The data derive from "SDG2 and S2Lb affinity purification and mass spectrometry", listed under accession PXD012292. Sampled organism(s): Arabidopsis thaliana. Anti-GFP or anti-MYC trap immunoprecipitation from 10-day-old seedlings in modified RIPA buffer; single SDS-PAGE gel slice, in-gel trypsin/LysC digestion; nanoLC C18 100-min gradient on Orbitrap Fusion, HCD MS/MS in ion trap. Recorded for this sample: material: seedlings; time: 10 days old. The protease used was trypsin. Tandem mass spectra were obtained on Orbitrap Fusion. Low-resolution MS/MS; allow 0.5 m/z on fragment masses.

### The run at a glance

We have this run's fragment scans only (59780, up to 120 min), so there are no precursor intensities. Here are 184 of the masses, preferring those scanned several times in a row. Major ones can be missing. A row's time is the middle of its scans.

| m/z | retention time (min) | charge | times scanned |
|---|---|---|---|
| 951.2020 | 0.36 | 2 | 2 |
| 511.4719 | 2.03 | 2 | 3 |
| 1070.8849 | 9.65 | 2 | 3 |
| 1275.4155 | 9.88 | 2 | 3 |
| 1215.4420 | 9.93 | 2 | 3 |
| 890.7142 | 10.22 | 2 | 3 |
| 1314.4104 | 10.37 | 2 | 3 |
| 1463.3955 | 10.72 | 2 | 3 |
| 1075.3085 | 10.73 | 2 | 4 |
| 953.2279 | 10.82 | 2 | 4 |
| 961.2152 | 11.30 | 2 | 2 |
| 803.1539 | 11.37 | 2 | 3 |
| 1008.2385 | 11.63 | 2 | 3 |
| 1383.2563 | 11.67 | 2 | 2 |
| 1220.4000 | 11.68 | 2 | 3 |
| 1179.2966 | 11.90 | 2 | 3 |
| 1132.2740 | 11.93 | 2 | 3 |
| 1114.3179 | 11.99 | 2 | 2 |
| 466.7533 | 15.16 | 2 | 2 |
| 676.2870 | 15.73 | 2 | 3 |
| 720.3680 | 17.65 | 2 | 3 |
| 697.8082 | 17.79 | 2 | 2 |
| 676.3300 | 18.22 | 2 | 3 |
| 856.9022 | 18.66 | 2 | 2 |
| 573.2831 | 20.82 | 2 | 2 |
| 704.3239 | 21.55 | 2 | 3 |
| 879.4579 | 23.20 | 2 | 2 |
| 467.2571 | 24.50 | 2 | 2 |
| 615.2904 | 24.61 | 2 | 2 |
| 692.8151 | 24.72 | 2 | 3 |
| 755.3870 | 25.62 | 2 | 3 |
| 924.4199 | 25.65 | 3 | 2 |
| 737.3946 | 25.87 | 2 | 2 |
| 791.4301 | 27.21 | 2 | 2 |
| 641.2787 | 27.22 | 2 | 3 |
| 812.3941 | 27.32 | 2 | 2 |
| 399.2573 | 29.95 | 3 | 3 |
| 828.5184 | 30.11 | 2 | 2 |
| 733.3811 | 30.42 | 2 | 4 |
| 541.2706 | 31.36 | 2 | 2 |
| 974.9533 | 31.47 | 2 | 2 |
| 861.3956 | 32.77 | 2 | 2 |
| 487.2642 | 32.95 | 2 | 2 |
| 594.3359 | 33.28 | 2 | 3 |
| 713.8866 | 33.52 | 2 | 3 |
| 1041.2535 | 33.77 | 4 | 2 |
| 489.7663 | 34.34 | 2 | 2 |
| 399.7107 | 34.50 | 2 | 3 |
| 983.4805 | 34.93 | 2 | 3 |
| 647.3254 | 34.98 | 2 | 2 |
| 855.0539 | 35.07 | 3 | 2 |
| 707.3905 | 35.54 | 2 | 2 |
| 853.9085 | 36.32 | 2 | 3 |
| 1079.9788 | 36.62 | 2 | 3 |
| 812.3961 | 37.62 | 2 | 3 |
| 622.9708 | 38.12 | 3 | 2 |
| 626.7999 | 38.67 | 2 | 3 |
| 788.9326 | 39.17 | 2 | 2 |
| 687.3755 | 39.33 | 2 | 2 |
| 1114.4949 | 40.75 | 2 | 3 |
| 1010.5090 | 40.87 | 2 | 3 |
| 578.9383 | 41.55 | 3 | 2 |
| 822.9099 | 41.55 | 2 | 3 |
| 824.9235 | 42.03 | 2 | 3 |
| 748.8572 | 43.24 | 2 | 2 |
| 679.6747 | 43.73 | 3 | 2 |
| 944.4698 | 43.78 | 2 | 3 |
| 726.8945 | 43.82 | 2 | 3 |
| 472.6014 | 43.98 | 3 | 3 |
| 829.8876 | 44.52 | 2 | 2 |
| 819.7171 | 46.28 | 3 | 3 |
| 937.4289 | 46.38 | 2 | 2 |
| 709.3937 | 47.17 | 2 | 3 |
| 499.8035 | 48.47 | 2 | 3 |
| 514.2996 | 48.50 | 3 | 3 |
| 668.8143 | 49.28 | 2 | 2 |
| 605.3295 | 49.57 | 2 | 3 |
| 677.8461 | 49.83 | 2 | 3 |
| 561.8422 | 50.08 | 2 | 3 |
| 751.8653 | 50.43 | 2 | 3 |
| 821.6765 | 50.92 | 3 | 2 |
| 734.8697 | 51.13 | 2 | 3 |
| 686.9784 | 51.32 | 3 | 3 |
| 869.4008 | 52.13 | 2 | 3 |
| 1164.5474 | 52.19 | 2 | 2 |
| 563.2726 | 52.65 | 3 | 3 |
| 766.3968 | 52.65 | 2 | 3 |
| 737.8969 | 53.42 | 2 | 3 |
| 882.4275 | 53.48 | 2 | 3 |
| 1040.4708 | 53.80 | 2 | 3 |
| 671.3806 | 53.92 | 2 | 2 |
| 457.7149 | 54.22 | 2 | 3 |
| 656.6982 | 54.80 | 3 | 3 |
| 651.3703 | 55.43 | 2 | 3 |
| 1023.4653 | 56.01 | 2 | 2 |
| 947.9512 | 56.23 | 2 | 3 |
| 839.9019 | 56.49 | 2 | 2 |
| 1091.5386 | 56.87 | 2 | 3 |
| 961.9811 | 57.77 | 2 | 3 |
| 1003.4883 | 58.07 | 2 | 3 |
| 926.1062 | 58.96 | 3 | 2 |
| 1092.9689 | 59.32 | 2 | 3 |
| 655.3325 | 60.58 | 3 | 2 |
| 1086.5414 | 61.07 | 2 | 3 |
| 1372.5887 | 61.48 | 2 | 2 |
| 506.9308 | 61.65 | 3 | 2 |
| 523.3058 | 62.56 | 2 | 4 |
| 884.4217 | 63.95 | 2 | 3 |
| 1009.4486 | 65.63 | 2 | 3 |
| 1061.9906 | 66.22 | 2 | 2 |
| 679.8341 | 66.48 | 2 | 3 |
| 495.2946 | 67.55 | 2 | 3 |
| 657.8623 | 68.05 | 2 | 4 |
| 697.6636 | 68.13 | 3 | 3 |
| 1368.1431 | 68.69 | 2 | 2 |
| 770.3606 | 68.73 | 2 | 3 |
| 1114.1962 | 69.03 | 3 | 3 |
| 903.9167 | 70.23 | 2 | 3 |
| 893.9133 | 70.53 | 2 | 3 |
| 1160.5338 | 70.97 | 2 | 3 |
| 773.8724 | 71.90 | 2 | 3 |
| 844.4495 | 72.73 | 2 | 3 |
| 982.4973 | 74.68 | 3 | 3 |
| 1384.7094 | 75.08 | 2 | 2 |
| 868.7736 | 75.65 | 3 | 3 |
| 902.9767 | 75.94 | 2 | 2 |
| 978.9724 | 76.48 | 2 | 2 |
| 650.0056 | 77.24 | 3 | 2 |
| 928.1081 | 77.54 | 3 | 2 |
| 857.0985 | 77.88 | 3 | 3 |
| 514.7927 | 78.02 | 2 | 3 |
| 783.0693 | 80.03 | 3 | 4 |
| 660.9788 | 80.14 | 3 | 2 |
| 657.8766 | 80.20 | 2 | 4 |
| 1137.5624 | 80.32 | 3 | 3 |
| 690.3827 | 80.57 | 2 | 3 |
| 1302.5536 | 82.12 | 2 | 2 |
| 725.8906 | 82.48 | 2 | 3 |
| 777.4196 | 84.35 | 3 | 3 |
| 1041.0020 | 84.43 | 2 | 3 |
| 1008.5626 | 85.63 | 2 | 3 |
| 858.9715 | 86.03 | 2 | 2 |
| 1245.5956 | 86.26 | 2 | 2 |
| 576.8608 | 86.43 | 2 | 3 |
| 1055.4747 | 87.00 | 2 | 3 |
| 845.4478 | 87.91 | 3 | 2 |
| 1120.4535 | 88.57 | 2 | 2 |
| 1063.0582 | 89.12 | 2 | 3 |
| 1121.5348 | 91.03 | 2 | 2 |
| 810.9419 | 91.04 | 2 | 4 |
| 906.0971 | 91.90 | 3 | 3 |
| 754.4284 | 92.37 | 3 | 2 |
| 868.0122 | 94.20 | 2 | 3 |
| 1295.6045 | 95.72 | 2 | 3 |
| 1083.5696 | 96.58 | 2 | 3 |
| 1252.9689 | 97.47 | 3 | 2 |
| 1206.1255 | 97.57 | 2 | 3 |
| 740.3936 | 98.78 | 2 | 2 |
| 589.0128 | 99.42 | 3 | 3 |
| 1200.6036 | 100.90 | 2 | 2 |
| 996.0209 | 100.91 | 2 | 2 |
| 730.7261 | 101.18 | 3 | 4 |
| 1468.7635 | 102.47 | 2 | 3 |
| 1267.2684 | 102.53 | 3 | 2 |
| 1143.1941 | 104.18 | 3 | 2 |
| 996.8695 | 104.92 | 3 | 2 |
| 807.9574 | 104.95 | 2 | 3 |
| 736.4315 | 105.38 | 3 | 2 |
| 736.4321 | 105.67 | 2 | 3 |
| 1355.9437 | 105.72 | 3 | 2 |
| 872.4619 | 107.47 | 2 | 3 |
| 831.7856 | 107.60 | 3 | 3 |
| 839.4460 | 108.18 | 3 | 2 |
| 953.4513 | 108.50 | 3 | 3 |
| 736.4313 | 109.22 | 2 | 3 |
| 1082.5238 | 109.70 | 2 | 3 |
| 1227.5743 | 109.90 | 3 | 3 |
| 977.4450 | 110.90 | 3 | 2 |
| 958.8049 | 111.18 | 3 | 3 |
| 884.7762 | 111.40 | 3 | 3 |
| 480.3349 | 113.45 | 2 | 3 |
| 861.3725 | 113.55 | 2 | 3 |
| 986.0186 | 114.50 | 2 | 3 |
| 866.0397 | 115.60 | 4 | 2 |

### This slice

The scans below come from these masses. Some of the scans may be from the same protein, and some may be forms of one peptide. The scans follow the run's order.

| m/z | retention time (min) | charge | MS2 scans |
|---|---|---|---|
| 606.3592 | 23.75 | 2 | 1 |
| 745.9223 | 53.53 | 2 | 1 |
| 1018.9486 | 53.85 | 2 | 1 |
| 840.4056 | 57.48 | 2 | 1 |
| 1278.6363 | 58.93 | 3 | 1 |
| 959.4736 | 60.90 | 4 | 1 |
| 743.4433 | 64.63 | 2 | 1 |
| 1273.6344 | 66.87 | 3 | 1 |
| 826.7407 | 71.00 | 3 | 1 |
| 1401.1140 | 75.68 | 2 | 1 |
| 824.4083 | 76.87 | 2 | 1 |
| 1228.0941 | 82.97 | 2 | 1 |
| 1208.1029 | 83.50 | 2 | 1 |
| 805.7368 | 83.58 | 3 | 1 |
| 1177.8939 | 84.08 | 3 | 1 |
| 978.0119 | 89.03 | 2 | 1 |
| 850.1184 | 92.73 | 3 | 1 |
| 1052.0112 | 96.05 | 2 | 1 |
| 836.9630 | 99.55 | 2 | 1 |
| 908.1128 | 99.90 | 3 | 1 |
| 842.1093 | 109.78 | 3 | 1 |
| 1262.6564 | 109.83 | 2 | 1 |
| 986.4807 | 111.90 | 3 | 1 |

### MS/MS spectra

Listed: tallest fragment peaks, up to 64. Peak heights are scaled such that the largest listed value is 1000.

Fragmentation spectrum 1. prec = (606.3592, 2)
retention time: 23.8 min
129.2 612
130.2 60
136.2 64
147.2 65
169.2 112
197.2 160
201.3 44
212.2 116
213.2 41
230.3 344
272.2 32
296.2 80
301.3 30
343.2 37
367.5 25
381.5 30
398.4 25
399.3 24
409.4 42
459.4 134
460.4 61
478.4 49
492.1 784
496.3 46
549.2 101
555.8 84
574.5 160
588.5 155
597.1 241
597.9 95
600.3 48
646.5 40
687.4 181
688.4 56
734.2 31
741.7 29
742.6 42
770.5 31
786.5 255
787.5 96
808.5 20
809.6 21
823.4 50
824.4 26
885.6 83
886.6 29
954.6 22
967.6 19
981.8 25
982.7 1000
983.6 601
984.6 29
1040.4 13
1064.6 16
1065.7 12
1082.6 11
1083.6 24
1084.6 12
Candidate sequences:
  TKPVVLDGVQR, 99%
Source protein: SUPPRESSOR OF GAMMA RESPONSE 1 (SOG1, Q6NQK2)
Annotation: {"y9": 982.7, "y9 2+": 492.1, "y9 isotope": 983.6, "b2": 230.3, "y7": 786.5, "y6": 687.4, "y5": 574.5, "y4": 459.4, "b2-H2O": 212.2, "y7 isotope": 787.5, "y10 2+": 555.8, "y8": 885.6, "y6 isotope": 688.4, "b4-NH3": 409.4, "y8 isotope": 886.6, "a4": 398.4}

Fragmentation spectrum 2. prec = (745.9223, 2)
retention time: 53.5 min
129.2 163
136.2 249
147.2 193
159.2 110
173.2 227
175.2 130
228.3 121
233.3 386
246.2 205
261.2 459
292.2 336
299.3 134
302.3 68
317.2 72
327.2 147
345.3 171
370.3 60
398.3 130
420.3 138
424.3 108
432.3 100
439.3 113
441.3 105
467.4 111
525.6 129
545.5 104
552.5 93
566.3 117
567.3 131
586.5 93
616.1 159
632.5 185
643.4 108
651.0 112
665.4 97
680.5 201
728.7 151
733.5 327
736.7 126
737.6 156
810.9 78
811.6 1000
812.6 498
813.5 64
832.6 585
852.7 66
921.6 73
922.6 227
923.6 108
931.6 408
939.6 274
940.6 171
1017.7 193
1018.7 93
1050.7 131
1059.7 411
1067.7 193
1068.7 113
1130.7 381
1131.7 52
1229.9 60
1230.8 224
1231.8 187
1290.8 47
Candidate sequences:
  IFYQQPQQLVVK, 99%
Source protein: SUPPRESSOR OF GAMMA RESPONSE 1 (SOG1, Q6NQK2)
Annotation: {"y7": 811.6, "y7 isotope": 812.6, "b2": 261.2, "a2": 233.3, "y8": 939.6, "imm(Y)": 136.2, "y8-NH3": 922.6, "y10": 1230.8, "y2": 246.2, "b5": 680.5, "y1": 147.2, "y9": 1067.7, "y10 isotope": 1231.8, "y3": 345.3, "y8 isotope": 940.6, "y1-H2O": 129.2, "y10 2+": 616.1, "y9-NH3": 1050.7, "y2-H2O": 228.3, "y9 isotope": 1068.7, "b3": 424.3, "y8-NH3 isotope": 923.6, "y4-NH3": 441.3, "y5": 586.5, "b4": 552.5, "y8-H2O": 921.6}

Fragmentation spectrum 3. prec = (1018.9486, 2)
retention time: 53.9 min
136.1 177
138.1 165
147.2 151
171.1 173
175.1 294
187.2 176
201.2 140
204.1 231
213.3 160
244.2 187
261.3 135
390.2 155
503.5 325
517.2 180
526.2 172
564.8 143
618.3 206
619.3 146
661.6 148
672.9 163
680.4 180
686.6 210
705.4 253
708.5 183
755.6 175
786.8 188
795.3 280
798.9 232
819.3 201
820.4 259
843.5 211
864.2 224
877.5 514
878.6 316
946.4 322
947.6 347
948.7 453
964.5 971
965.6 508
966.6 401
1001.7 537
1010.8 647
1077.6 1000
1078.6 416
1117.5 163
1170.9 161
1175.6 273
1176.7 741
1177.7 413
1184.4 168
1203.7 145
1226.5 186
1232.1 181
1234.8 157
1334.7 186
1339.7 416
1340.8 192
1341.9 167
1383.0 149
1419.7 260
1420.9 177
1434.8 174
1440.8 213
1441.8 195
Candidate sequences:
  YSC(cam)DATYVISGSDDTNLR, 99%
Source protein: DDB1- and CUL4-associated factor 13 (AT9943_LOCUS16950, A0A7G2F4C7)
Annotation: {"y10": 1077.6, "y9": 964.5, "y11": 1176.7, "parent-NH3 2+": 1010.8, "y8": 877.5, "y9 isotope": 965.6, "y12": 1339.7, "y10 isotope": 1078.6, "y11 isotope": 1177.7, "y4": 503.5, "y8 isotope": 878.6, "y1": 175.1, "b13": 1419.7, "y7": 820.4, "y13": 1440.8, "b7-H2O": 843.5, "y5": 618.3, "y13 isotope": 1441.8, "y12 isotope": 1340.8, "b6-H2O": 680.4, "b13 isotope": 1420.9, "b4": 526.2, "y12-H2O 2+": 661.6}

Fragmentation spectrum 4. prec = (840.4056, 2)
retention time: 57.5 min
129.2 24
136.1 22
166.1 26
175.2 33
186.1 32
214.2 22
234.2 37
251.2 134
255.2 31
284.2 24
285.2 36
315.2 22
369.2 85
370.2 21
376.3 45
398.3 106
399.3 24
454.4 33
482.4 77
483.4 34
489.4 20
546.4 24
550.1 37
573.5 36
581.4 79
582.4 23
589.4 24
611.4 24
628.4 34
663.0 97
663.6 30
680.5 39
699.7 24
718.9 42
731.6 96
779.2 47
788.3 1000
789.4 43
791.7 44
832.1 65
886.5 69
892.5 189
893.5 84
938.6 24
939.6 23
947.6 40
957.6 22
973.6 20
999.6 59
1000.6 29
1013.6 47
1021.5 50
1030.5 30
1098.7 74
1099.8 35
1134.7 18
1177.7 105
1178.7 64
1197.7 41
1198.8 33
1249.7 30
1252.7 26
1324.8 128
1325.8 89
Candidate sequences: unidentified

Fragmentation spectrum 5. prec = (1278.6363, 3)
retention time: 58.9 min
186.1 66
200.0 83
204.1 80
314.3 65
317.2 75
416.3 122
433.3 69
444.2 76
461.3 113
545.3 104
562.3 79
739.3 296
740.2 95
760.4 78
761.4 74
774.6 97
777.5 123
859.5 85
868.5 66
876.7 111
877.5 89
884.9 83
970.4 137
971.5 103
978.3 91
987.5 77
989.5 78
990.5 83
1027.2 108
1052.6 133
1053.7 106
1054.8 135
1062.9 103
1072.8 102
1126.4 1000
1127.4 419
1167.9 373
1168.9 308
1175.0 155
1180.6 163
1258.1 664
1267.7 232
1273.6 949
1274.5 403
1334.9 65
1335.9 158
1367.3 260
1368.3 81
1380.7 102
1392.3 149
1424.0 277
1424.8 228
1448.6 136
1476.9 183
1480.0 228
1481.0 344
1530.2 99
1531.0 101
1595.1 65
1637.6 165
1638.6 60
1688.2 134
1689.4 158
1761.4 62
Candidate sequences:
  GAANFTSQVIIM(ox)NHPGQIGNGYAPVLDC(cam)HTSHIAVK, 90%
Source protein: Elongation factor 1-alpha 1 (A1, P0DH99)
Annotation: {"y22 2+": 1167.9, "y13 2+": 739.3, "y27 2+": 1480.0, "y13": 1476.9, "b16-NH3": 1637.6, "y18 2+": 970.4, "y9": 1052.6, "b8": 777.5, "b5": 461.3, "y9 isotope": 1053.7, "b6-NH3": 545.3, "b21 2+ or y29 3+": 1062.9, "y14 2+": 774.6, "b3": 200.0, "b6": 562.3, "b8-NH3": 760.4, "b10": 989.5, "b5-NH3": 444.2, "y3": 317.2, "a5": 433.3, "b4": 314.3, "y32 2+": 1761.4, "b16-NH3 isotope": 1638.6}

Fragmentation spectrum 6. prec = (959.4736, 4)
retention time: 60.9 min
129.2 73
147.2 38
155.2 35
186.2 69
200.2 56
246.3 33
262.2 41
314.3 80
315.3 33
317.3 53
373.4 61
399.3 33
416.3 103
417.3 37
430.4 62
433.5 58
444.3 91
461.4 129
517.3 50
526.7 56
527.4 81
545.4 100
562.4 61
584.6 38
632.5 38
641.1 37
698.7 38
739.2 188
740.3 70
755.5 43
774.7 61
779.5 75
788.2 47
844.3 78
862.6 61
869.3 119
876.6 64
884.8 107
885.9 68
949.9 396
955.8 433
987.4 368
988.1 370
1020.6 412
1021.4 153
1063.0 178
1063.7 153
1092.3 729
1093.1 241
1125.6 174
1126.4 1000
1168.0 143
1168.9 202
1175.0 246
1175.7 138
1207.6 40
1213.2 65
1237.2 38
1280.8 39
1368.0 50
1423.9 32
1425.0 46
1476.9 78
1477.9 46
Relative to scan 5, the neutral mass is about 0.98 Da heavier. Shared peaks include that scan's b3, b4, b5, b6, y3, y13, y13 2+ and y14 2+.
Candidate sequences:
  GAANFTSQVIIMN(deam)HP(ox)GQIGNGYAPVLDC(cam)HTSHIAVK, 55%
  GAANFTSQVIIM(ox)NHPGQIGN(deam)GYAPVLDC(cam)HTSHIAVK, 30%
  GAANFTSQVIIM(ox)N(deam)HPGQIGNGYAPVLDC(cam)HTSHIAVK, 10%
Source protein: Elongation factor 1-alpha 1 (A1, P0DH99)
Annotation (best match): {"y30 3+": 1092.3, "y28 3+": 1020.6, "y27 3+": 987.4, "y32 3+": 1175.0, "y32-H2O 3+": 1168.9, "y13 2+": 739.2, "b21 2+ or y29 3+": 1063.0, "y22 2+": 1175.7, "b5": 461.4, "y16 2+": 884.8, "b6-NH3": 545.4, "b5-NH3": 444.3, "b4": 314.3, "y13": 1476.9, "b9": 876.6, "y4": 430.4, "b6": 562.4, "y14 2+": 774.7, "b3": 200.2, "y3": 317.3, "y13 isotope": 1477.9, "y7": 755.5, "y11": 1280.8, "b7-NH3": 632.5, "y1": 147.2, "y10 2+": 584.6, "y2": 246.3, "y26 2+": 1423.9}

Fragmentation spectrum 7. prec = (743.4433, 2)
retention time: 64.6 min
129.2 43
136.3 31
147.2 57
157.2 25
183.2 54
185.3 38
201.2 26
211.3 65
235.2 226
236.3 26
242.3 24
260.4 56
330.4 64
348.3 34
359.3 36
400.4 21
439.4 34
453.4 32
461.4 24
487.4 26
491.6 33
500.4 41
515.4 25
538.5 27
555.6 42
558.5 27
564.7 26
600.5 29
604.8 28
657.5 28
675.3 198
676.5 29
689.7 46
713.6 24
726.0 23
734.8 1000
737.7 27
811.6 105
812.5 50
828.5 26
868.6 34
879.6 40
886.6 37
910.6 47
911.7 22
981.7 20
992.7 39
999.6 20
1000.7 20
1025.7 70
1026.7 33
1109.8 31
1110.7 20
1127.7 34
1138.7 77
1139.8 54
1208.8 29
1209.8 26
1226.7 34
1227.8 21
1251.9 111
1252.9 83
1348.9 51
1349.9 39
Candidate sequences:
  HPLIDVPNLQVIK, 99%
Source protein: Small ribosomal subunit protein eS10x (RPS10C, Q9LTF2) (or a close relative)
Annotation: {"parent-H2O 2+": 734.8, "b2": 235.2, "b6 or y12 2+": 675.3, "y11": 1251.9, "y7": 811.6, "y11 isotope": 1252.9, "y10": 1138.7, "y9": 1025.7, "b3-H2O": 330.4, "y1": 147.2, "y2": 260.4, "y10 isotope": 1139.8, "y12": 1348.9, "y7 isotope": 812.5, "y8": 910.6, "y1-H2O": 129.2, "y12 isotope": 1349.9, "b8": 886.6, "y3": 359.3, "b10": 1127.7, "b8-H2O": 868.6, "b3": 348.3, "b11": 1226.7, "y9 isotope": 1026.7, "b10-H2O": 1109.8, "b11-H2O": 1208.8, "y5": 600.5, "b6-H2O": 657.5, "b5-H2O": 558.5, "y4": 487.4, "y2-H2O": 242.3, "b4": 461.4, "y8 isotope": 911.7, "b11 isotope": 1227.8, "b9-H2O": 981.7, "b9": 999.6}

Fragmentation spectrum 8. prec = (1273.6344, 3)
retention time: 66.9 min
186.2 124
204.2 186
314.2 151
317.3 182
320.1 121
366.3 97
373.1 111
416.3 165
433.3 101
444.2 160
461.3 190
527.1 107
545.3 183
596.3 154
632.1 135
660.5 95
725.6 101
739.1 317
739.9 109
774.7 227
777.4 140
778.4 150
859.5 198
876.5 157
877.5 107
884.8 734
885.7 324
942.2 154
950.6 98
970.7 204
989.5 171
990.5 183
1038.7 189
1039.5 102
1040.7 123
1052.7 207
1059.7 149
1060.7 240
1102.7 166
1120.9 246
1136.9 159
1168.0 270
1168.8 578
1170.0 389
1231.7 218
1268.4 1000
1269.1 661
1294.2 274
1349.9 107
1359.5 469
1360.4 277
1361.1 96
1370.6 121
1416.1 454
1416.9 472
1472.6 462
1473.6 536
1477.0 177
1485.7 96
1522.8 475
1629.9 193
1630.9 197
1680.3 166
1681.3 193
Against scan 5, this peptide measures about 15.01 Da lighter. The peaks in common include scan 5's b10, y3, y9, y13, y13 2+, y14 2+, y18 2+ and y22 2+. Shifted by that mass, divided by the ion's charge: that scan's y27 2+ to 1472.6.
Candidate sequences:
  GAANFTSQVIIMNHPGQIGN(deam)GYAPVLDC(cam)HTSHIAVK, 75%
  GAANFTSQVIIMN(deam)HPGQIGNGYAPVLDC(cam)HTSHIAVK, 10%
Source protein: Elongation factor 1-alpha 1 (A1, P0DH99)
Annotation (best match): {"y16 2+": 884.8, "y25 2+": 1359.5, "y27 2+": 1472.6, "y26 2+": 1416.1, "y13 2+": 739.1, "y22 2+": 1168.0, "y14 2+": 774.7, "y9": 1052.7, "y18 2+": 970.7, "b9-NH3": 859.5, "b5": 461.3, "b6-NH3": 545.3, "y3": 317.3, "y13": 1477.0, "b10": 989.5, "b11": 1102.7, "y31 2+": 1680.3, "b5-NH3": 444.2, "b22 2+": 1136.9, "b9": 876.5, "y17 2+": 942.2, "b4": 314.2, "b8": 777.4, "b9 isotope": 877.5}

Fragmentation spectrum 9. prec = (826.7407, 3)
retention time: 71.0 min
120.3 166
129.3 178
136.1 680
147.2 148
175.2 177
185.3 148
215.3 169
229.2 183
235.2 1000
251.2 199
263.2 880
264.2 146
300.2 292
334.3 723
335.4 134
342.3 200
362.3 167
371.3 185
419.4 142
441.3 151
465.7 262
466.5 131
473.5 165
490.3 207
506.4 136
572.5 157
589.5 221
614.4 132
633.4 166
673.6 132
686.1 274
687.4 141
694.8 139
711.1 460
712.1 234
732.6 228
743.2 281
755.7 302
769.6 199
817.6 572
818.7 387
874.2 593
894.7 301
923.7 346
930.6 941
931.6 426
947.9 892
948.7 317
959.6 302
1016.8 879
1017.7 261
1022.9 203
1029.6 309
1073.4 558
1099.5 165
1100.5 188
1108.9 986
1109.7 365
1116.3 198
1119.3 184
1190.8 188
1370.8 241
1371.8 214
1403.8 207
Candidate sequences:
  VYALDAVFDNPEDVPEDVKTNK, 99%
Source protein: Enoyl-[acyl-carrier-protein] reductase [NADH], chloroplastic (MOD1, Q9SLA8)
Annotation: {"a2": 235.2, "y20 2+": 1108.9, "y8": 930.6, "b2": 263.2, "y18 2+": 1016.8, "b3": 334.3, "imm(Y)": 136.1, "y15 2+": 874.2, "y19 2+": 1073.4, "y8 isotope": 931.6, "y16 2+": 923.7, "y9": 1029.6, "y13 2+": 743.2, "y12 2+": 686.1, "y12": 1370.8, "b7": 732.6, "y5": 589.5, "y12 isotope": 1371.8, "y4": 490.3, "y3": 362.3, "b6": 633.4, "imm(F)": 120.3, "y5-NH3": 572.5, "y1": 147.2, "a4 or y11-H2O 3+": 419.4, "y6-NH3": 687.4}

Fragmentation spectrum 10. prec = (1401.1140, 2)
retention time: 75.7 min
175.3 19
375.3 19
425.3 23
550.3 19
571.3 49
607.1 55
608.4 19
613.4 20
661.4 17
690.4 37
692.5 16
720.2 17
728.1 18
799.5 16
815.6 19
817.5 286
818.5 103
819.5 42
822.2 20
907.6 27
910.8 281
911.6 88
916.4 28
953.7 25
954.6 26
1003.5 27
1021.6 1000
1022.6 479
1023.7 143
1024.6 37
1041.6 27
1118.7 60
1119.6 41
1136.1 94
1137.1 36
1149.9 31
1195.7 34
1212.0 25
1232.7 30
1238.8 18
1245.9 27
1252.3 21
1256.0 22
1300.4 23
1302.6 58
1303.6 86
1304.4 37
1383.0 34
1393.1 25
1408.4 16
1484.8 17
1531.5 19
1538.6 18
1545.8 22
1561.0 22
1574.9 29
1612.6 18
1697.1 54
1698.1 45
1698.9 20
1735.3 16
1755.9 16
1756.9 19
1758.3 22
Candidate sequences:
  VSQDGSGDYC(cam)SVQDAIDSVPLGNTC(cam)R with an M+1 precursor, 90%
Source protein: Pectinesterase 31 (PME31, Q9LVQ0)
Annotation: {"y7": 817.5, "y7 isotope": 818.5, "y10": 1118.7, "y12": 1302.6, "y5": 607.1, "y10 isotope": 1119.6, "y8": 916.4, "a10": 1041.6, "y9": 1003.5, "y14": 1545.8, "y4": 550.3, "y1": 175.3}

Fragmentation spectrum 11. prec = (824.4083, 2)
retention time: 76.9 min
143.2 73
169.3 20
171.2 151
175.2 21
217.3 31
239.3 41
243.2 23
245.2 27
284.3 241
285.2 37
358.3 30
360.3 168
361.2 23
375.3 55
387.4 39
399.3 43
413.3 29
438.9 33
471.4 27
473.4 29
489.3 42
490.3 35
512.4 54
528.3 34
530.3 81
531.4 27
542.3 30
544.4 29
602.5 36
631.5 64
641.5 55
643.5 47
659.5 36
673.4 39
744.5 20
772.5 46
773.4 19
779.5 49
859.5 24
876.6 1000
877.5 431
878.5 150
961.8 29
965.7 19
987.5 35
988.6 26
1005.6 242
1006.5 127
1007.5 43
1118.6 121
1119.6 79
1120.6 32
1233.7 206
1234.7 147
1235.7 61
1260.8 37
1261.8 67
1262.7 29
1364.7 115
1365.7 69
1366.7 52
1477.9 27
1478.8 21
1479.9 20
Candidate sequences:
  AVLMDLEPGTMDSLR, 50%
  AVLMDLEPGTMDSIR, 50%
Source protein: Tubulin beta-5 chain (TUBB5, P29513) (or a close relative)
Annotation (best match): {"y8": 876.6, "y8 isotope": 877.5, "y9": 1005.6, "b3": 284.3, "y11": 1233.7, "b2": 171.2, "y11 isotope": 1234.7, "y9 isotope": 1006.5, "y10": 1118.6, "y12": 1364.7, "b5": 530.3, "y10 isotope": 1119.6, "a2": 143.2, "y12 isotope": 1365.7, "y3": 375.3, "b5-H2O": 512.4, "y7": 779.5, "b6": 643.5, "b7": 772.5, "a4": 387.4, "y9-H2O": 987.5, "y8 2+": 438.9, "y3-NH3": 358.3, "y4-NH3": 473.4, "y13": 1477.9, "b5 isotope": 531.4, "y8-NH3": 859.5, "y13 isotope": 1478.8, "y1": 175.2, "a7": 744.5, "b7 isotope": 773.4}

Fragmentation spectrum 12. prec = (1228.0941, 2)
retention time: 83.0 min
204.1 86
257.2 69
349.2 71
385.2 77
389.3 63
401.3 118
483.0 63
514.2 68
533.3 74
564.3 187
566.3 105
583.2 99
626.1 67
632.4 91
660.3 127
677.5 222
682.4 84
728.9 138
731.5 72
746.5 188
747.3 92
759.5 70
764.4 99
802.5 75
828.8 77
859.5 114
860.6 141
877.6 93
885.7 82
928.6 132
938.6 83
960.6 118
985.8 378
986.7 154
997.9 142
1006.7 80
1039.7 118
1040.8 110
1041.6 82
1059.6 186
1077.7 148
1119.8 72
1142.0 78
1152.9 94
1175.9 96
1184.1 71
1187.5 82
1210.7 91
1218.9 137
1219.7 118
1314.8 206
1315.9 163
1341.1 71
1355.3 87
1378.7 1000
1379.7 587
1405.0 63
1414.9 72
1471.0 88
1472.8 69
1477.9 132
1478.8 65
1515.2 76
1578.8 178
Candidate sequences:
  GSQQYISLTVPELTQQM(ox)WDSK, 98%
Source protein: Tubulin beta-5 chain (TUBB5, P29513)
Annotation: {"y11": 1378.7, "y11 isotope": 1379.7, "b6": 677.5, "b7-H2O": 746.5, "b5": 564.3, "b10-H2O": 1059.6, "y13": 1578.8, "b10": 1077.7, "b8-NH3": 860.6, "y12": 1477.9, "b6-NH3": 660.3, "y8": 1039.7, "b9-H2O": 960.6, "b4": 401.3, "b8-H2O": 859.5, "b7": 764.4, "b8": 877.6, "y10-H2O 2+": 632.4, "y5": 682.4, "y7": 938.6, "y3": 349.2, "y12 isotope": 1478.8}

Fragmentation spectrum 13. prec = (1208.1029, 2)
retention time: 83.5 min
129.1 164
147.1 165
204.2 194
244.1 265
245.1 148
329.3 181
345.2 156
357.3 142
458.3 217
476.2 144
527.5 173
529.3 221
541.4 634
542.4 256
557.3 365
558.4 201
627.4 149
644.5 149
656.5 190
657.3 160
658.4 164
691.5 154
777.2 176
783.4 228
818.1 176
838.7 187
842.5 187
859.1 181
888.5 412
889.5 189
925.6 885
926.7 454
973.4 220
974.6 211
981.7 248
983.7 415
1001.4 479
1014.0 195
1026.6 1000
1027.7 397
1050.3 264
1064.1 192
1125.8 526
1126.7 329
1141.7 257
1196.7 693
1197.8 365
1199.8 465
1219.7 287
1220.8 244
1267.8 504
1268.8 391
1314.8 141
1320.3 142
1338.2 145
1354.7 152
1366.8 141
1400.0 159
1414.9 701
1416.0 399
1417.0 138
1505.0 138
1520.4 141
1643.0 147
Candidate sequences:
  AEQEVSEDIFAAVTPTADPVTPK, 99%
Source protein: SUPPRESSOR OF GAMMA RESPONSE 1 (SOG1, Q6NQK2)
Annotation: {"y10": 1026.6, "y9": 925.6, "y14": 1414.9, "y12": 1196.7, "y5": 541.4, "y11": 1125.8, "y13": 1267.8, "b9": 1001.4, "y9 isotope": 926.7, "b8": 888.5, "y14 isotope": 1416.0, "y10 isotope": 1027.7, "y13 isotope": 1268.8, "b5": 557.3, "y12 isotope": 1197.8, "y11 isotope": 1126.7, "b11": 1219.7, "y2": 244.1, "y5 isotope": 542.4, "b11 isotope": 1220.8, "a5": 529.3, "b4": 458.3, "y6": 656.5, "b8 isotope": 889.5, "b3": 329.3, "y1": 147.1, "y3": 345.2, "b6-NH3": 627.4, "b6": 644.5, "y16": 1643.0}

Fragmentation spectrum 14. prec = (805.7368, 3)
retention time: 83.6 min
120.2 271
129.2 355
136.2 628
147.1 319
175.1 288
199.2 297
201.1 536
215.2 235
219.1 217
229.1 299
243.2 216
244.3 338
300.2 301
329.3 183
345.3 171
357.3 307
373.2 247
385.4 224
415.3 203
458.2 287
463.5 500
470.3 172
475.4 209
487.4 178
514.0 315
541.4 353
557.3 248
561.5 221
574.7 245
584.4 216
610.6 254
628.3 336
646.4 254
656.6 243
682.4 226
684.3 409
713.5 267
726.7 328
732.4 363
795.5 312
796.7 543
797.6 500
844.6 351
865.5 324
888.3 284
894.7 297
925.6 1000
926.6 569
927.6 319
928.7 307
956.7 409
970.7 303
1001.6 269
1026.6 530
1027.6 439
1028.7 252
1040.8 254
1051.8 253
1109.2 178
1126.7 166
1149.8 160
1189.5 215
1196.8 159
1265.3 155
Same neutral mass as scan 13, in a different charge state and at about the same time. The peaks in common include that scan's b9, y1, y2, y3, y5, y9, y10 and y12.
Candidate sequences:
  AEQEVSEDIFAAVTPTADPVTPK, 99%
Source protein: SUPPRESSOR OF GAMMA RESPONSE 1 (SOG1, Q6NQK2)
Annotation: {"y9": 925.6, "y9 isotope": 926.6, "b2": 201.1, "y10": 1026.6, "y9 2+": 463.5, "y10 isotope": 1027.6, "y1-H2O": 129.2, "y5": 541.4, "y2": 244.3, "y1": 147.1, "y10 2+": 514.0, "b4": 458.2, "b8": 888.3, "imm(F)": 120.2, "b9": 1001.6, "b11 2+": 610.6, "b5": 557.3, "b3": 329.3, "y3": 345.3, "y12": 1196.8}

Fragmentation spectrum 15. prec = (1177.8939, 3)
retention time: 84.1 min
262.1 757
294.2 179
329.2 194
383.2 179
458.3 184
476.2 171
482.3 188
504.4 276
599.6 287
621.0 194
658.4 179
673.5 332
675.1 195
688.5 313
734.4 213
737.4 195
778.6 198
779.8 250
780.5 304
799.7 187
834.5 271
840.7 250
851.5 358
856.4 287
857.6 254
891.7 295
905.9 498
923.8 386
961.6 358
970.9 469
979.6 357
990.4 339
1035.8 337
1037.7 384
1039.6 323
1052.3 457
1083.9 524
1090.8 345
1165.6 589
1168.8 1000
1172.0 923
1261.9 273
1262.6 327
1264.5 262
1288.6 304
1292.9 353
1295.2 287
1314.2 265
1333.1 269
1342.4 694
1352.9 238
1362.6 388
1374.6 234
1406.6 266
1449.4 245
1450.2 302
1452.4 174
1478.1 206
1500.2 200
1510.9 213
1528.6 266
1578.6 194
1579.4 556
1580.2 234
Candidate sequences:
  NM(ox)ITGTSQADC(cam)AVLIIDSTTGGFEAGISKDGQTR with an M+1 precursor, 25%
  NM(ox)ITGTSQ(deam)ADC(cam)AVLIIDSTTGGFEAGISKDGQTR, 25%
Source protein: Elongation factor 1-alpha 1 (A1, P0DH99), if the peptide is right
Annotation (best match): {"y23 2+": 1168.8, "parent-H2O 3+": 1172.0, "b2": 262.1, "y21 2+ or b21 2+": 1083.9, "y19 2+": 970.9, "y9": 961.6, "y32 3+": 1090.8, "y17 2+": 856.4, "y30 2+": 1528.6, "b26 2+": 1314.2, "y23 3+": 779.8, "y28 2+": 1449.4, "b4-H2O": 458.3, "b4": 476.2}

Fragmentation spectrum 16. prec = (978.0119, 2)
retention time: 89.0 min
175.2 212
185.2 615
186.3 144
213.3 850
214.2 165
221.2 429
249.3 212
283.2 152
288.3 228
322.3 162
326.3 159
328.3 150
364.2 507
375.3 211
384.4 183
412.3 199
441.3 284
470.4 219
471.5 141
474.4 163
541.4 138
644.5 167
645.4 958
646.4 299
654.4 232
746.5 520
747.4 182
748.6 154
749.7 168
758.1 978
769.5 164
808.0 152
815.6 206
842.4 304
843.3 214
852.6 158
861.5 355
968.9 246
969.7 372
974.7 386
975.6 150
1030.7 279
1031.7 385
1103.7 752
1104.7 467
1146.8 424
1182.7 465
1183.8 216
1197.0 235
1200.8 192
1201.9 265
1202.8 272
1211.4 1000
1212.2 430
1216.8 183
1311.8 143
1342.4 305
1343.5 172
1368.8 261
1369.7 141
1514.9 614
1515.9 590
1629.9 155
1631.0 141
Candidate sequences:
  IVLDPSNIELDTPPEFR, 99%
Source protein: SUPPRESSOR OF GAMMA RESPONSE 1 (SOG1, Q6NQK2)
Annotation: {"y13 2+": 758.1, "y5": 645.4, "b2": 213.3, "y9": 1103.7, "a2": 185.2, "y13": 1514.9, "y13 isotope": 1515.9, "y6": 746.5, "y9 isotope": 1104.7, "y8": 974.7, "y7": 861.5, "y5 isotope": 646.4, "b4": 441.3, "y1": 175.2, "y14 2+": 815.6, "y10": 1216.8, "y6 isotope": 747.4, "y2": 322.3, "b3": 326.3, "b8": 852.6, "y14": 1629.9, "y8 isotope": 975.6, "y14 isotope": 1631.0}

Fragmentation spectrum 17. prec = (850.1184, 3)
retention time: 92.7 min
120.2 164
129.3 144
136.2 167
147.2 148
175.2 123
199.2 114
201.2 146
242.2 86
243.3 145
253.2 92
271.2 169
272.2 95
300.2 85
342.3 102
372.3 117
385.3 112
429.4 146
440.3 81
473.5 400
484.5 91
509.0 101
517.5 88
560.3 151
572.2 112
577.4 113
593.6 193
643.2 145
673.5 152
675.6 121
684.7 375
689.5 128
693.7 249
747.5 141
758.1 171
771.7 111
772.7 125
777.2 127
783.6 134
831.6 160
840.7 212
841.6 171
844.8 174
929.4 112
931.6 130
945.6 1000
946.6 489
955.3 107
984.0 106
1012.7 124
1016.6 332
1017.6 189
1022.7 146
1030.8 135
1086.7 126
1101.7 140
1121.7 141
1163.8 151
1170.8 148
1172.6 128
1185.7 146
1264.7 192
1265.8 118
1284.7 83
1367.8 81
Candidate sequences:
  (ac)-VETGMIKPGMVVTFAPTGLTTEVK, 85%
Source protein: Elongation factor 1-alpha 1 (A1, P0DH99)
Annotation: {"y9": 945.6, "y9 isotope": 946.6, "y9 2+": 473.5, "b13-H2O 2+": 684.7, "y10": 1016.6, "b13 2+": 693.7, "b11 2+": 593.6, "y12": 1264.7, "y10 isotope": 1017.6, "b14-H2O 2+": 758.1, "b2": 271.2, "imm(F)": 120.2, "y11": 1163.8, "b5": 560.3, "y1": 147.2, "b4": 429.4, "b11": 1185.7, "a2": 243.3, "b12 2+": 643.2, "y7": 747.5, "b7-H2O": 783.6, "b10": 1086.7, "y12 isotope": 1265.8, "b3": 372.3, "y5": 577.4, "y10 2+": 509.0, "b2-H2O": 253.2, "b12": 1284.7, "b13-H2O": 1367.8}

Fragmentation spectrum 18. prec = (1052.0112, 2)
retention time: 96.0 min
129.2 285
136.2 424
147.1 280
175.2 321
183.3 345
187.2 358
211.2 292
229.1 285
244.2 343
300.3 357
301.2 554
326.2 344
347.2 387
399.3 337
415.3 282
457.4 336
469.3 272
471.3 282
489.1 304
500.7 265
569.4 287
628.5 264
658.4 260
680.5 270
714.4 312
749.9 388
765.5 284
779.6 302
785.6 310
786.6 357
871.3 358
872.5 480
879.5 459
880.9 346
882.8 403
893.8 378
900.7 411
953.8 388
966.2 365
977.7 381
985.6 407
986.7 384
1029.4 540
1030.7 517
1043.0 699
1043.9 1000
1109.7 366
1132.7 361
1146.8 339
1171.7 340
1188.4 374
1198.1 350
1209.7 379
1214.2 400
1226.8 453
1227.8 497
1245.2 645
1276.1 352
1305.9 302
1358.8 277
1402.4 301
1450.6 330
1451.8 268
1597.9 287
Candidate sequences:
  QMSC(cam)PAMAQLLSNTLYFK, 98%
Source protein: Proteasome subunit beta type-1 (PBF1, P42742)
Annotation: {"parent-NH3 2+": 1043.9, "parent-H2O 2+": 1043.0, "y7": 872.5, "y10": 1226.8, "imm(Y)": 136.2, "y8": 985.6, "b3": 347.2, "y3": 457.4, "y6": 785.6, "y1-H2O": 129.2, "y1": 147.1, "b6-NH3": 658.4}

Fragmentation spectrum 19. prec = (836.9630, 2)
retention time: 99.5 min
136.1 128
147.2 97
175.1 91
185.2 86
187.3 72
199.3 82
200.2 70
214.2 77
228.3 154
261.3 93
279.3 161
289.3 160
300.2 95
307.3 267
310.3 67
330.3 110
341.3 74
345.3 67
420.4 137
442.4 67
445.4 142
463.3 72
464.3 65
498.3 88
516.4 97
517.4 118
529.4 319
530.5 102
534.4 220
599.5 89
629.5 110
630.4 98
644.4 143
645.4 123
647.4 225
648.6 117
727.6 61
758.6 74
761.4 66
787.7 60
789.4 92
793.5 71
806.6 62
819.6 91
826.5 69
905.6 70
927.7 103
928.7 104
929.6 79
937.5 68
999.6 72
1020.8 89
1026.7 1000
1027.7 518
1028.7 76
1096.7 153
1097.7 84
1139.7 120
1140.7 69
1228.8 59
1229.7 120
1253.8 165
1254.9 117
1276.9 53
Candidate sequences:
  (ac)-TYLNLPSDVVPATLK, 75%
Source protein: Small ribosomal subunit protein eS10x (RPS10C, Q9LTF2) (or a close relative), if the peptide is right
Annotation: {"y10": 1026.7, "y10 isotope": 1027.7, "y5": 529.4, "b2": 307.3, "b5": 647.4, "b4": 534.4, "y12": 1253.8, "a2": 279.3, "b2-H2O": 289.3, "b3": 420.4, "imm(Y)": 136.1, "y11": 1139.7, "b4-NH3": 517.4, "b5 isotope": 648.6, "y12 isotope": 1254.9, "b5-H2O": 629.5, "y5 isotope": 530.5, "b4-H2O": 516.4, "y1": 147.2, "y11 isotope": 1140.7, "y7": 727.6}

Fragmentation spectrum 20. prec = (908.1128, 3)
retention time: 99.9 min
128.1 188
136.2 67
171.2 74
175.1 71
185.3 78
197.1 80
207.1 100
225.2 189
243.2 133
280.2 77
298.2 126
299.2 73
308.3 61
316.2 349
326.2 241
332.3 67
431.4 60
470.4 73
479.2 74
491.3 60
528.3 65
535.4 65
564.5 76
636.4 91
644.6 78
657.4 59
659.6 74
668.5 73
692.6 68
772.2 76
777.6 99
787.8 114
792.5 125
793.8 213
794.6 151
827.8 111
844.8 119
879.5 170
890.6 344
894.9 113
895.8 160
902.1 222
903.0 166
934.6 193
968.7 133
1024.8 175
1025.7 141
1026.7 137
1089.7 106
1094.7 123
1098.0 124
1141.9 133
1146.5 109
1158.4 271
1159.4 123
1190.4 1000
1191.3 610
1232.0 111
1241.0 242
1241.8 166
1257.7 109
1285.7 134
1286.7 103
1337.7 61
Candidate sequences:
  (ac)-LSTPSFGDLNHLISATM(ox)SGVTC(cam)SLR, 85%
Source protein: Tubulin beta-5 chain (TUBB5, P29513) (or a close relative)
Annotation: {"y22 2+": 1190.4, "a3": 316.2, "y23 2+": 1241.0, "b3-H2O": 326.2, "y22 3+": 793.8, "b2-H2O": 225.2, "a1": 128.1, "y19 2+": 1024.8, "y8": 879.5, "y12": 1285.7, "b2": 243.2, "y21 2+": 1141.9, "y7": 792.5, "y20 2+": 1098.0, "b21 2+": 1094.7, "y23 3+": 827.8, "y12 isotope": 1286.7, "y5": 636.4, "y10 2+": 564.5, "y1": 175.1, "b5": 528.3, "y4": 535.4, "b6-H2O": 657.4}

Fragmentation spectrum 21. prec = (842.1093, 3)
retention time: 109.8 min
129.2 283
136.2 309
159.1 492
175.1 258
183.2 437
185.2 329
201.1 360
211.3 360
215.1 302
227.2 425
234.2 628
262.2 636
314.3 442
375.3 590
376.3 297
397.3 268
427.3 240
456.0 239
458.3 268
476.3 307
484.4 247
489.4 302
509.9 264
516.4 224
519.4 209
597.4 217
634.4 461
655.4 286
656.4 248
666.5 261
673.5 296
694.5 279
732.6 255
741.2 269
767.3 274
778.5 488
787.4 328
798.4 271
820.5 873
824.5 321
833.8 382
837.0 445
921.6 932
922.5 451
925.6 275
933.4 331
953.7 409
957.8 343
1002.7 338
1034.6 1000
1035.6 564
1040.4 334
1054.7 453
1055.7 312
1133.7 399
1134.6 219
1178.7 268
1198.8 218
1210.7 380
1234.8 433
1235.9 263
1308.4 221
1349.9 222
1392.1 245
Candidate sequences:
  NFITFAGISPEITVLTWNNTASK, 99%
Source protein: Pectinesterase 31 (PME31, Q9LVQ0)
Annotation: {"y9": 1034.6, "y8": 921.6, "y7": 820.5, "b2": 262.2, "y2": 234.2, "b3": 375.3, "y9 isotope": 1035.6, "imm(W)": 159.1, "y6": 634.4, "y8 isotope": 922.5, "y11": 1234.8, "y10": 1133.7, "y14 2+": 787.4, "b4": 476.3, "y1-H2O": 129.2, "b6": 694.5, "b4-H2O": 458.3, "y11 isotope": 1235.9, "a6": 666.5, "y10 isotope": 1134.6}

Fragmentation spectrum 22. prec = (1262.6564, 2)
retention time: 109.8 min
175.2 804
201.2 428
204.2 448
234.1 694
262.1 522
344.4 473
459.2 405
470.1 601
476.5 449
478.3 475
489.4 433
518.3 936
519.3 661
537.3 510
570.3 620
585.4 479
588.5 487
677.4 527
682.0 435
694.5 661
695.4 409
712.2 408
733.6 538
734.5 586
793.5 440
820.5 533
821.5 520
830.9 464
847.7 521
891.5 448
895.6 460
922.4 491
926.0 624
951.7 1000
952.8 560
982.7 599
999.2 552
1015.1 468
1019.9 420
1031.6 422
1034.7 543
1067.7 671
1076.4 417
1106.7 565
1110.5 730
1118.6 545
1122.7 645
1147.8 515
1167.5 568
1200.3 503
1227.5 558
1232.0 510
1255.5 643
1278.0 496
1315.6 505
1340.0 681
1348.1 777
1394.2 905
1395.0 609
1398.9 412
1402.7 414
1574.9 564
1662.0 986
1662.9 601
The same neutral mass as scan 21, in a different charge state and at about the same time. Shared peaks include that scan's b2, b4, b6, y7 and y9.
Candidate sequences:
  NFITFAGISPEITVLTWNNTASK, 90%
Source protein: Pectinesterase 31 (PME31, Q9LVQ0)
Annotation: {"b9": 951.7, "y12": 1348.1, "y2 or a2": 234.1, "b6": 694.5, "b7-NH3": 734.5, "b9 isotope": 952.8, "y9": 1034.7, "b7-H2O": 733.6, "y7": 820.5, "b6-NH3": 677.4, "b2": 262.1, "b4": 476.5}

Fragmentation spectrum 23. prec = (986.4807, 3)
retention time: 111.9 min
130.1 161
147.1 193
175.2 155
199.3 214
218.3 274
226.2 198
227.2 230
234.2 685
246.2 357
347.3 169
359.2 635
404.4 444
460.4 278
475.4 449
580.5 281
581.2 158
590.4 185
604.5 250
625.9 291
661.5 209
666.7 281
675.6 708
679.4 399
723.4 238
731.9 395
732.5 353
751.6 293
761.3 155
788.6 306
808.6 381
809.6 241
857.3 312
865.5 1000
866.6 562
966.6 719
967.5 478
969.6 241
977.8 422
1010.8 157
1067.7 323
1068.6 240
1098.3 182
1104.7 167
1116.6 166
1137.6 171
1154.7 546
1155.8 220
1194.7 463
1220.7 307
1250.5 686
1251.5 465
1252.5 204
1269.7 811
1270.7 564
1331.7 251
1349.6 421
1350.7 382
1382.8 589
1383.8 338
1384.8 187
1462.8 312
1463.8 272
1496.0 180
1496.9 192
Candidate sequences:
  NMITGTSQADC(cam)AVLIIDSTTGGFEAGISK, 99%
Source protein: Elongation factor 1-alpha 1 (A1, P0DH99)
Annotation: {"y9": 865.5, "y13": 1269.7, "y10": 966.6, "b12": 1250.5, "y2": 234.2, "b3": 359.2, "y14": 1382.8, "y13 isotope": 1270.7, "y9 isotope": 866.6, "y12": 1154.7, "y10 isotope": 967.5, "b12 isotope": 1251.5, "y5": 475.4, "y4": 404.4, "b13": 1349.6, "b14 2+": 731.9, "b13 isotope": 1350.7, "y8": 808.6, "b2": 246.2, "y14 isotope": 1383.8, "y11": 1067.7, "b14": 1462.8, "b15 2+": 788.6, "y7": 751.6, "b12 2+": 625.9, "b4": 460.4, "a2": 218.3, "b14 isotope": 1463.8, "b13-H2O": 1331.7, "y6": 604.5, "y8 isotope": 809.6, "y11 isotope": 1068.6, "y12 isotope": 1155.8, "y1": 147.1, "y15 isotope": 1496.9, "a6 or b11 2+": 590.4, "y15": 1496.0, "y12-NH3": 1137.6, "y3": 347.3, "y1-NH3": 130.1}

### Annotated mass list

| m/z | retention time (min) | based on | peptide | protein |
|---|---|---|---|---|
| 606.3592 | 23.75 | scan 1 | TKPVVLDGVQR | SOG1 |
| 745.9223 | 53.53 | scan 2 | IFYQQPQQLVVK | SOG1 |
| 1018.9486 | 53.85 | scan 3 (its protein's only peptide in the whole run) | YSC(cam)DATYVISGSDDTNLR | DDB1- and CUL4-associated factor 13 (A0A7G2F4C7) (rests on one peptide) |
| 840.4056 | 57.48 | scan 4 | unknown | - |
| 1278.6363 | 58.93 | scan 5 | GAANFTSQVIIM(ox)NHPGQIGNGYAPVLDC(cam)HTSHIAVK | A1 |
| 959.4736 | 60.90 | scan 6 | GAANFTSQVIIMN(deam)HP(ox)GQIGNGYAPVLDC(cam)HTSHIAVK (site uncertain) | A1 |
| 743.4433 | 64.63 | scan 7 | HPLIDVPNLQVIK | RPS10C (or a close relative) |
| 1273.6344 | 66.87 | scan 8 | GAANFTSQVIIMNHPGQIGN(deam)GYAPVLDC(cam)HTSHIAVK (site uncertain) | A1 |
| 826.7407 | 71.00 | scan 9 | VYALDAVFDNPEDVPEDVKTNK | MOD1 |
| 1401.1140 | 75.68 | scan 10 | VSQDGSGDYC(cam)SVQDAIDSVPLGNTC(cam)R with an M+1 precursor | PME31 |
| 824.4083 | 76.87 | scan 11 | AVLMDLEPGTMDSLR (I or L uncertain) | TUBB5 (or a close relative) |
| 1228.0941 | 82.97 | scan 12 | GSQQYISLTVPELTQQM(ox)WDSK | TUBB5 |
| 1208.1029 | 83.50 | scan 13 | AEQEVSEDIFAAVTPTADPVTPK | SOG1 |
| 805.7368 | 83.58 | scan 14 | AEQEVSEDIFAAVTPTADPVTPK | SOG1 |
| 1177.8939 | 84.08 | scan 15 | NM(ox)ITGTSQADC(cam)AVLIIDSTTGGFEAGISKDGQTR with an M+1 precursor (only a guess) | A1, if the peptide is right |
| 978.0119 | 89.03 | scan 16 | IVLDPSNIELDTPPEFR | SOG1 |
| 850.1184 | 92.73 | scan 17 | (ac)-VETGMIKPGMVVTFAPTGLTTEVK | A1 |
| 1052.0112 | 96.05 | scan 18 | QMSC(cam)PAMAQLLSNTLYFK | PBF1 |
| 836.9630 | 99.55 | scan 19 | (ac)-TYLNLPSDVVPATLK (uncertain) | RPS10C (or a close relative), if the peptide is right |
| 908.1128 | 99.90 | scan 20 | (ac)-LSTPSFGDLNHLISATM(ox)SGVTC(cam)SLR | TUBB5 (or a close relative) |
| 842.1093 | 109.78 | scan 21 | NFITFAGISPEITVLTWNNTASK | PME31 |
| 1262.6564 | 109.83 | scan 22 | NFITFAGISPEITVLTWNNTASK | PME31 |
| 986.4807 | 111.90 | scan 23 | NMITGTSQADC(cam)AVLIIDSTTGGFEAGISK | A1 |

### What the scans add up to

- Scans 1, 2, 13, 14 and 16: 4 peptides of SUPPRESSOR OF GAMMA RESPONSE 1 (SOG1, Q6NQK2). These scans cover residues 157-167, 208-219, 224-246 and 412-428 of its 449 residues.
- Scans 5, 6, 8, 17 and 23: 3 peptides of Elongation factor 1-alpha 1 (A1, P0DH99). These scans cover residues 101-129, 255-278 and 324-359 of its 449 residues. Scan 15 may belong here too.
- Scans 10, 21 and 22: 2 peptides of Pectinesterase 31 (PME31, Q9LVQ0). These scans cover residues 9-34 and 55-77 of its 317 residues.
- Scans 11, 12 and 20: 3 peptides of Tubulin beta-5 chain (TUBB5, P29513). These scans cover residues 64-78, 218-242 and 278-298 of its 449 residues. 2 of the peptides could also come from a close relative.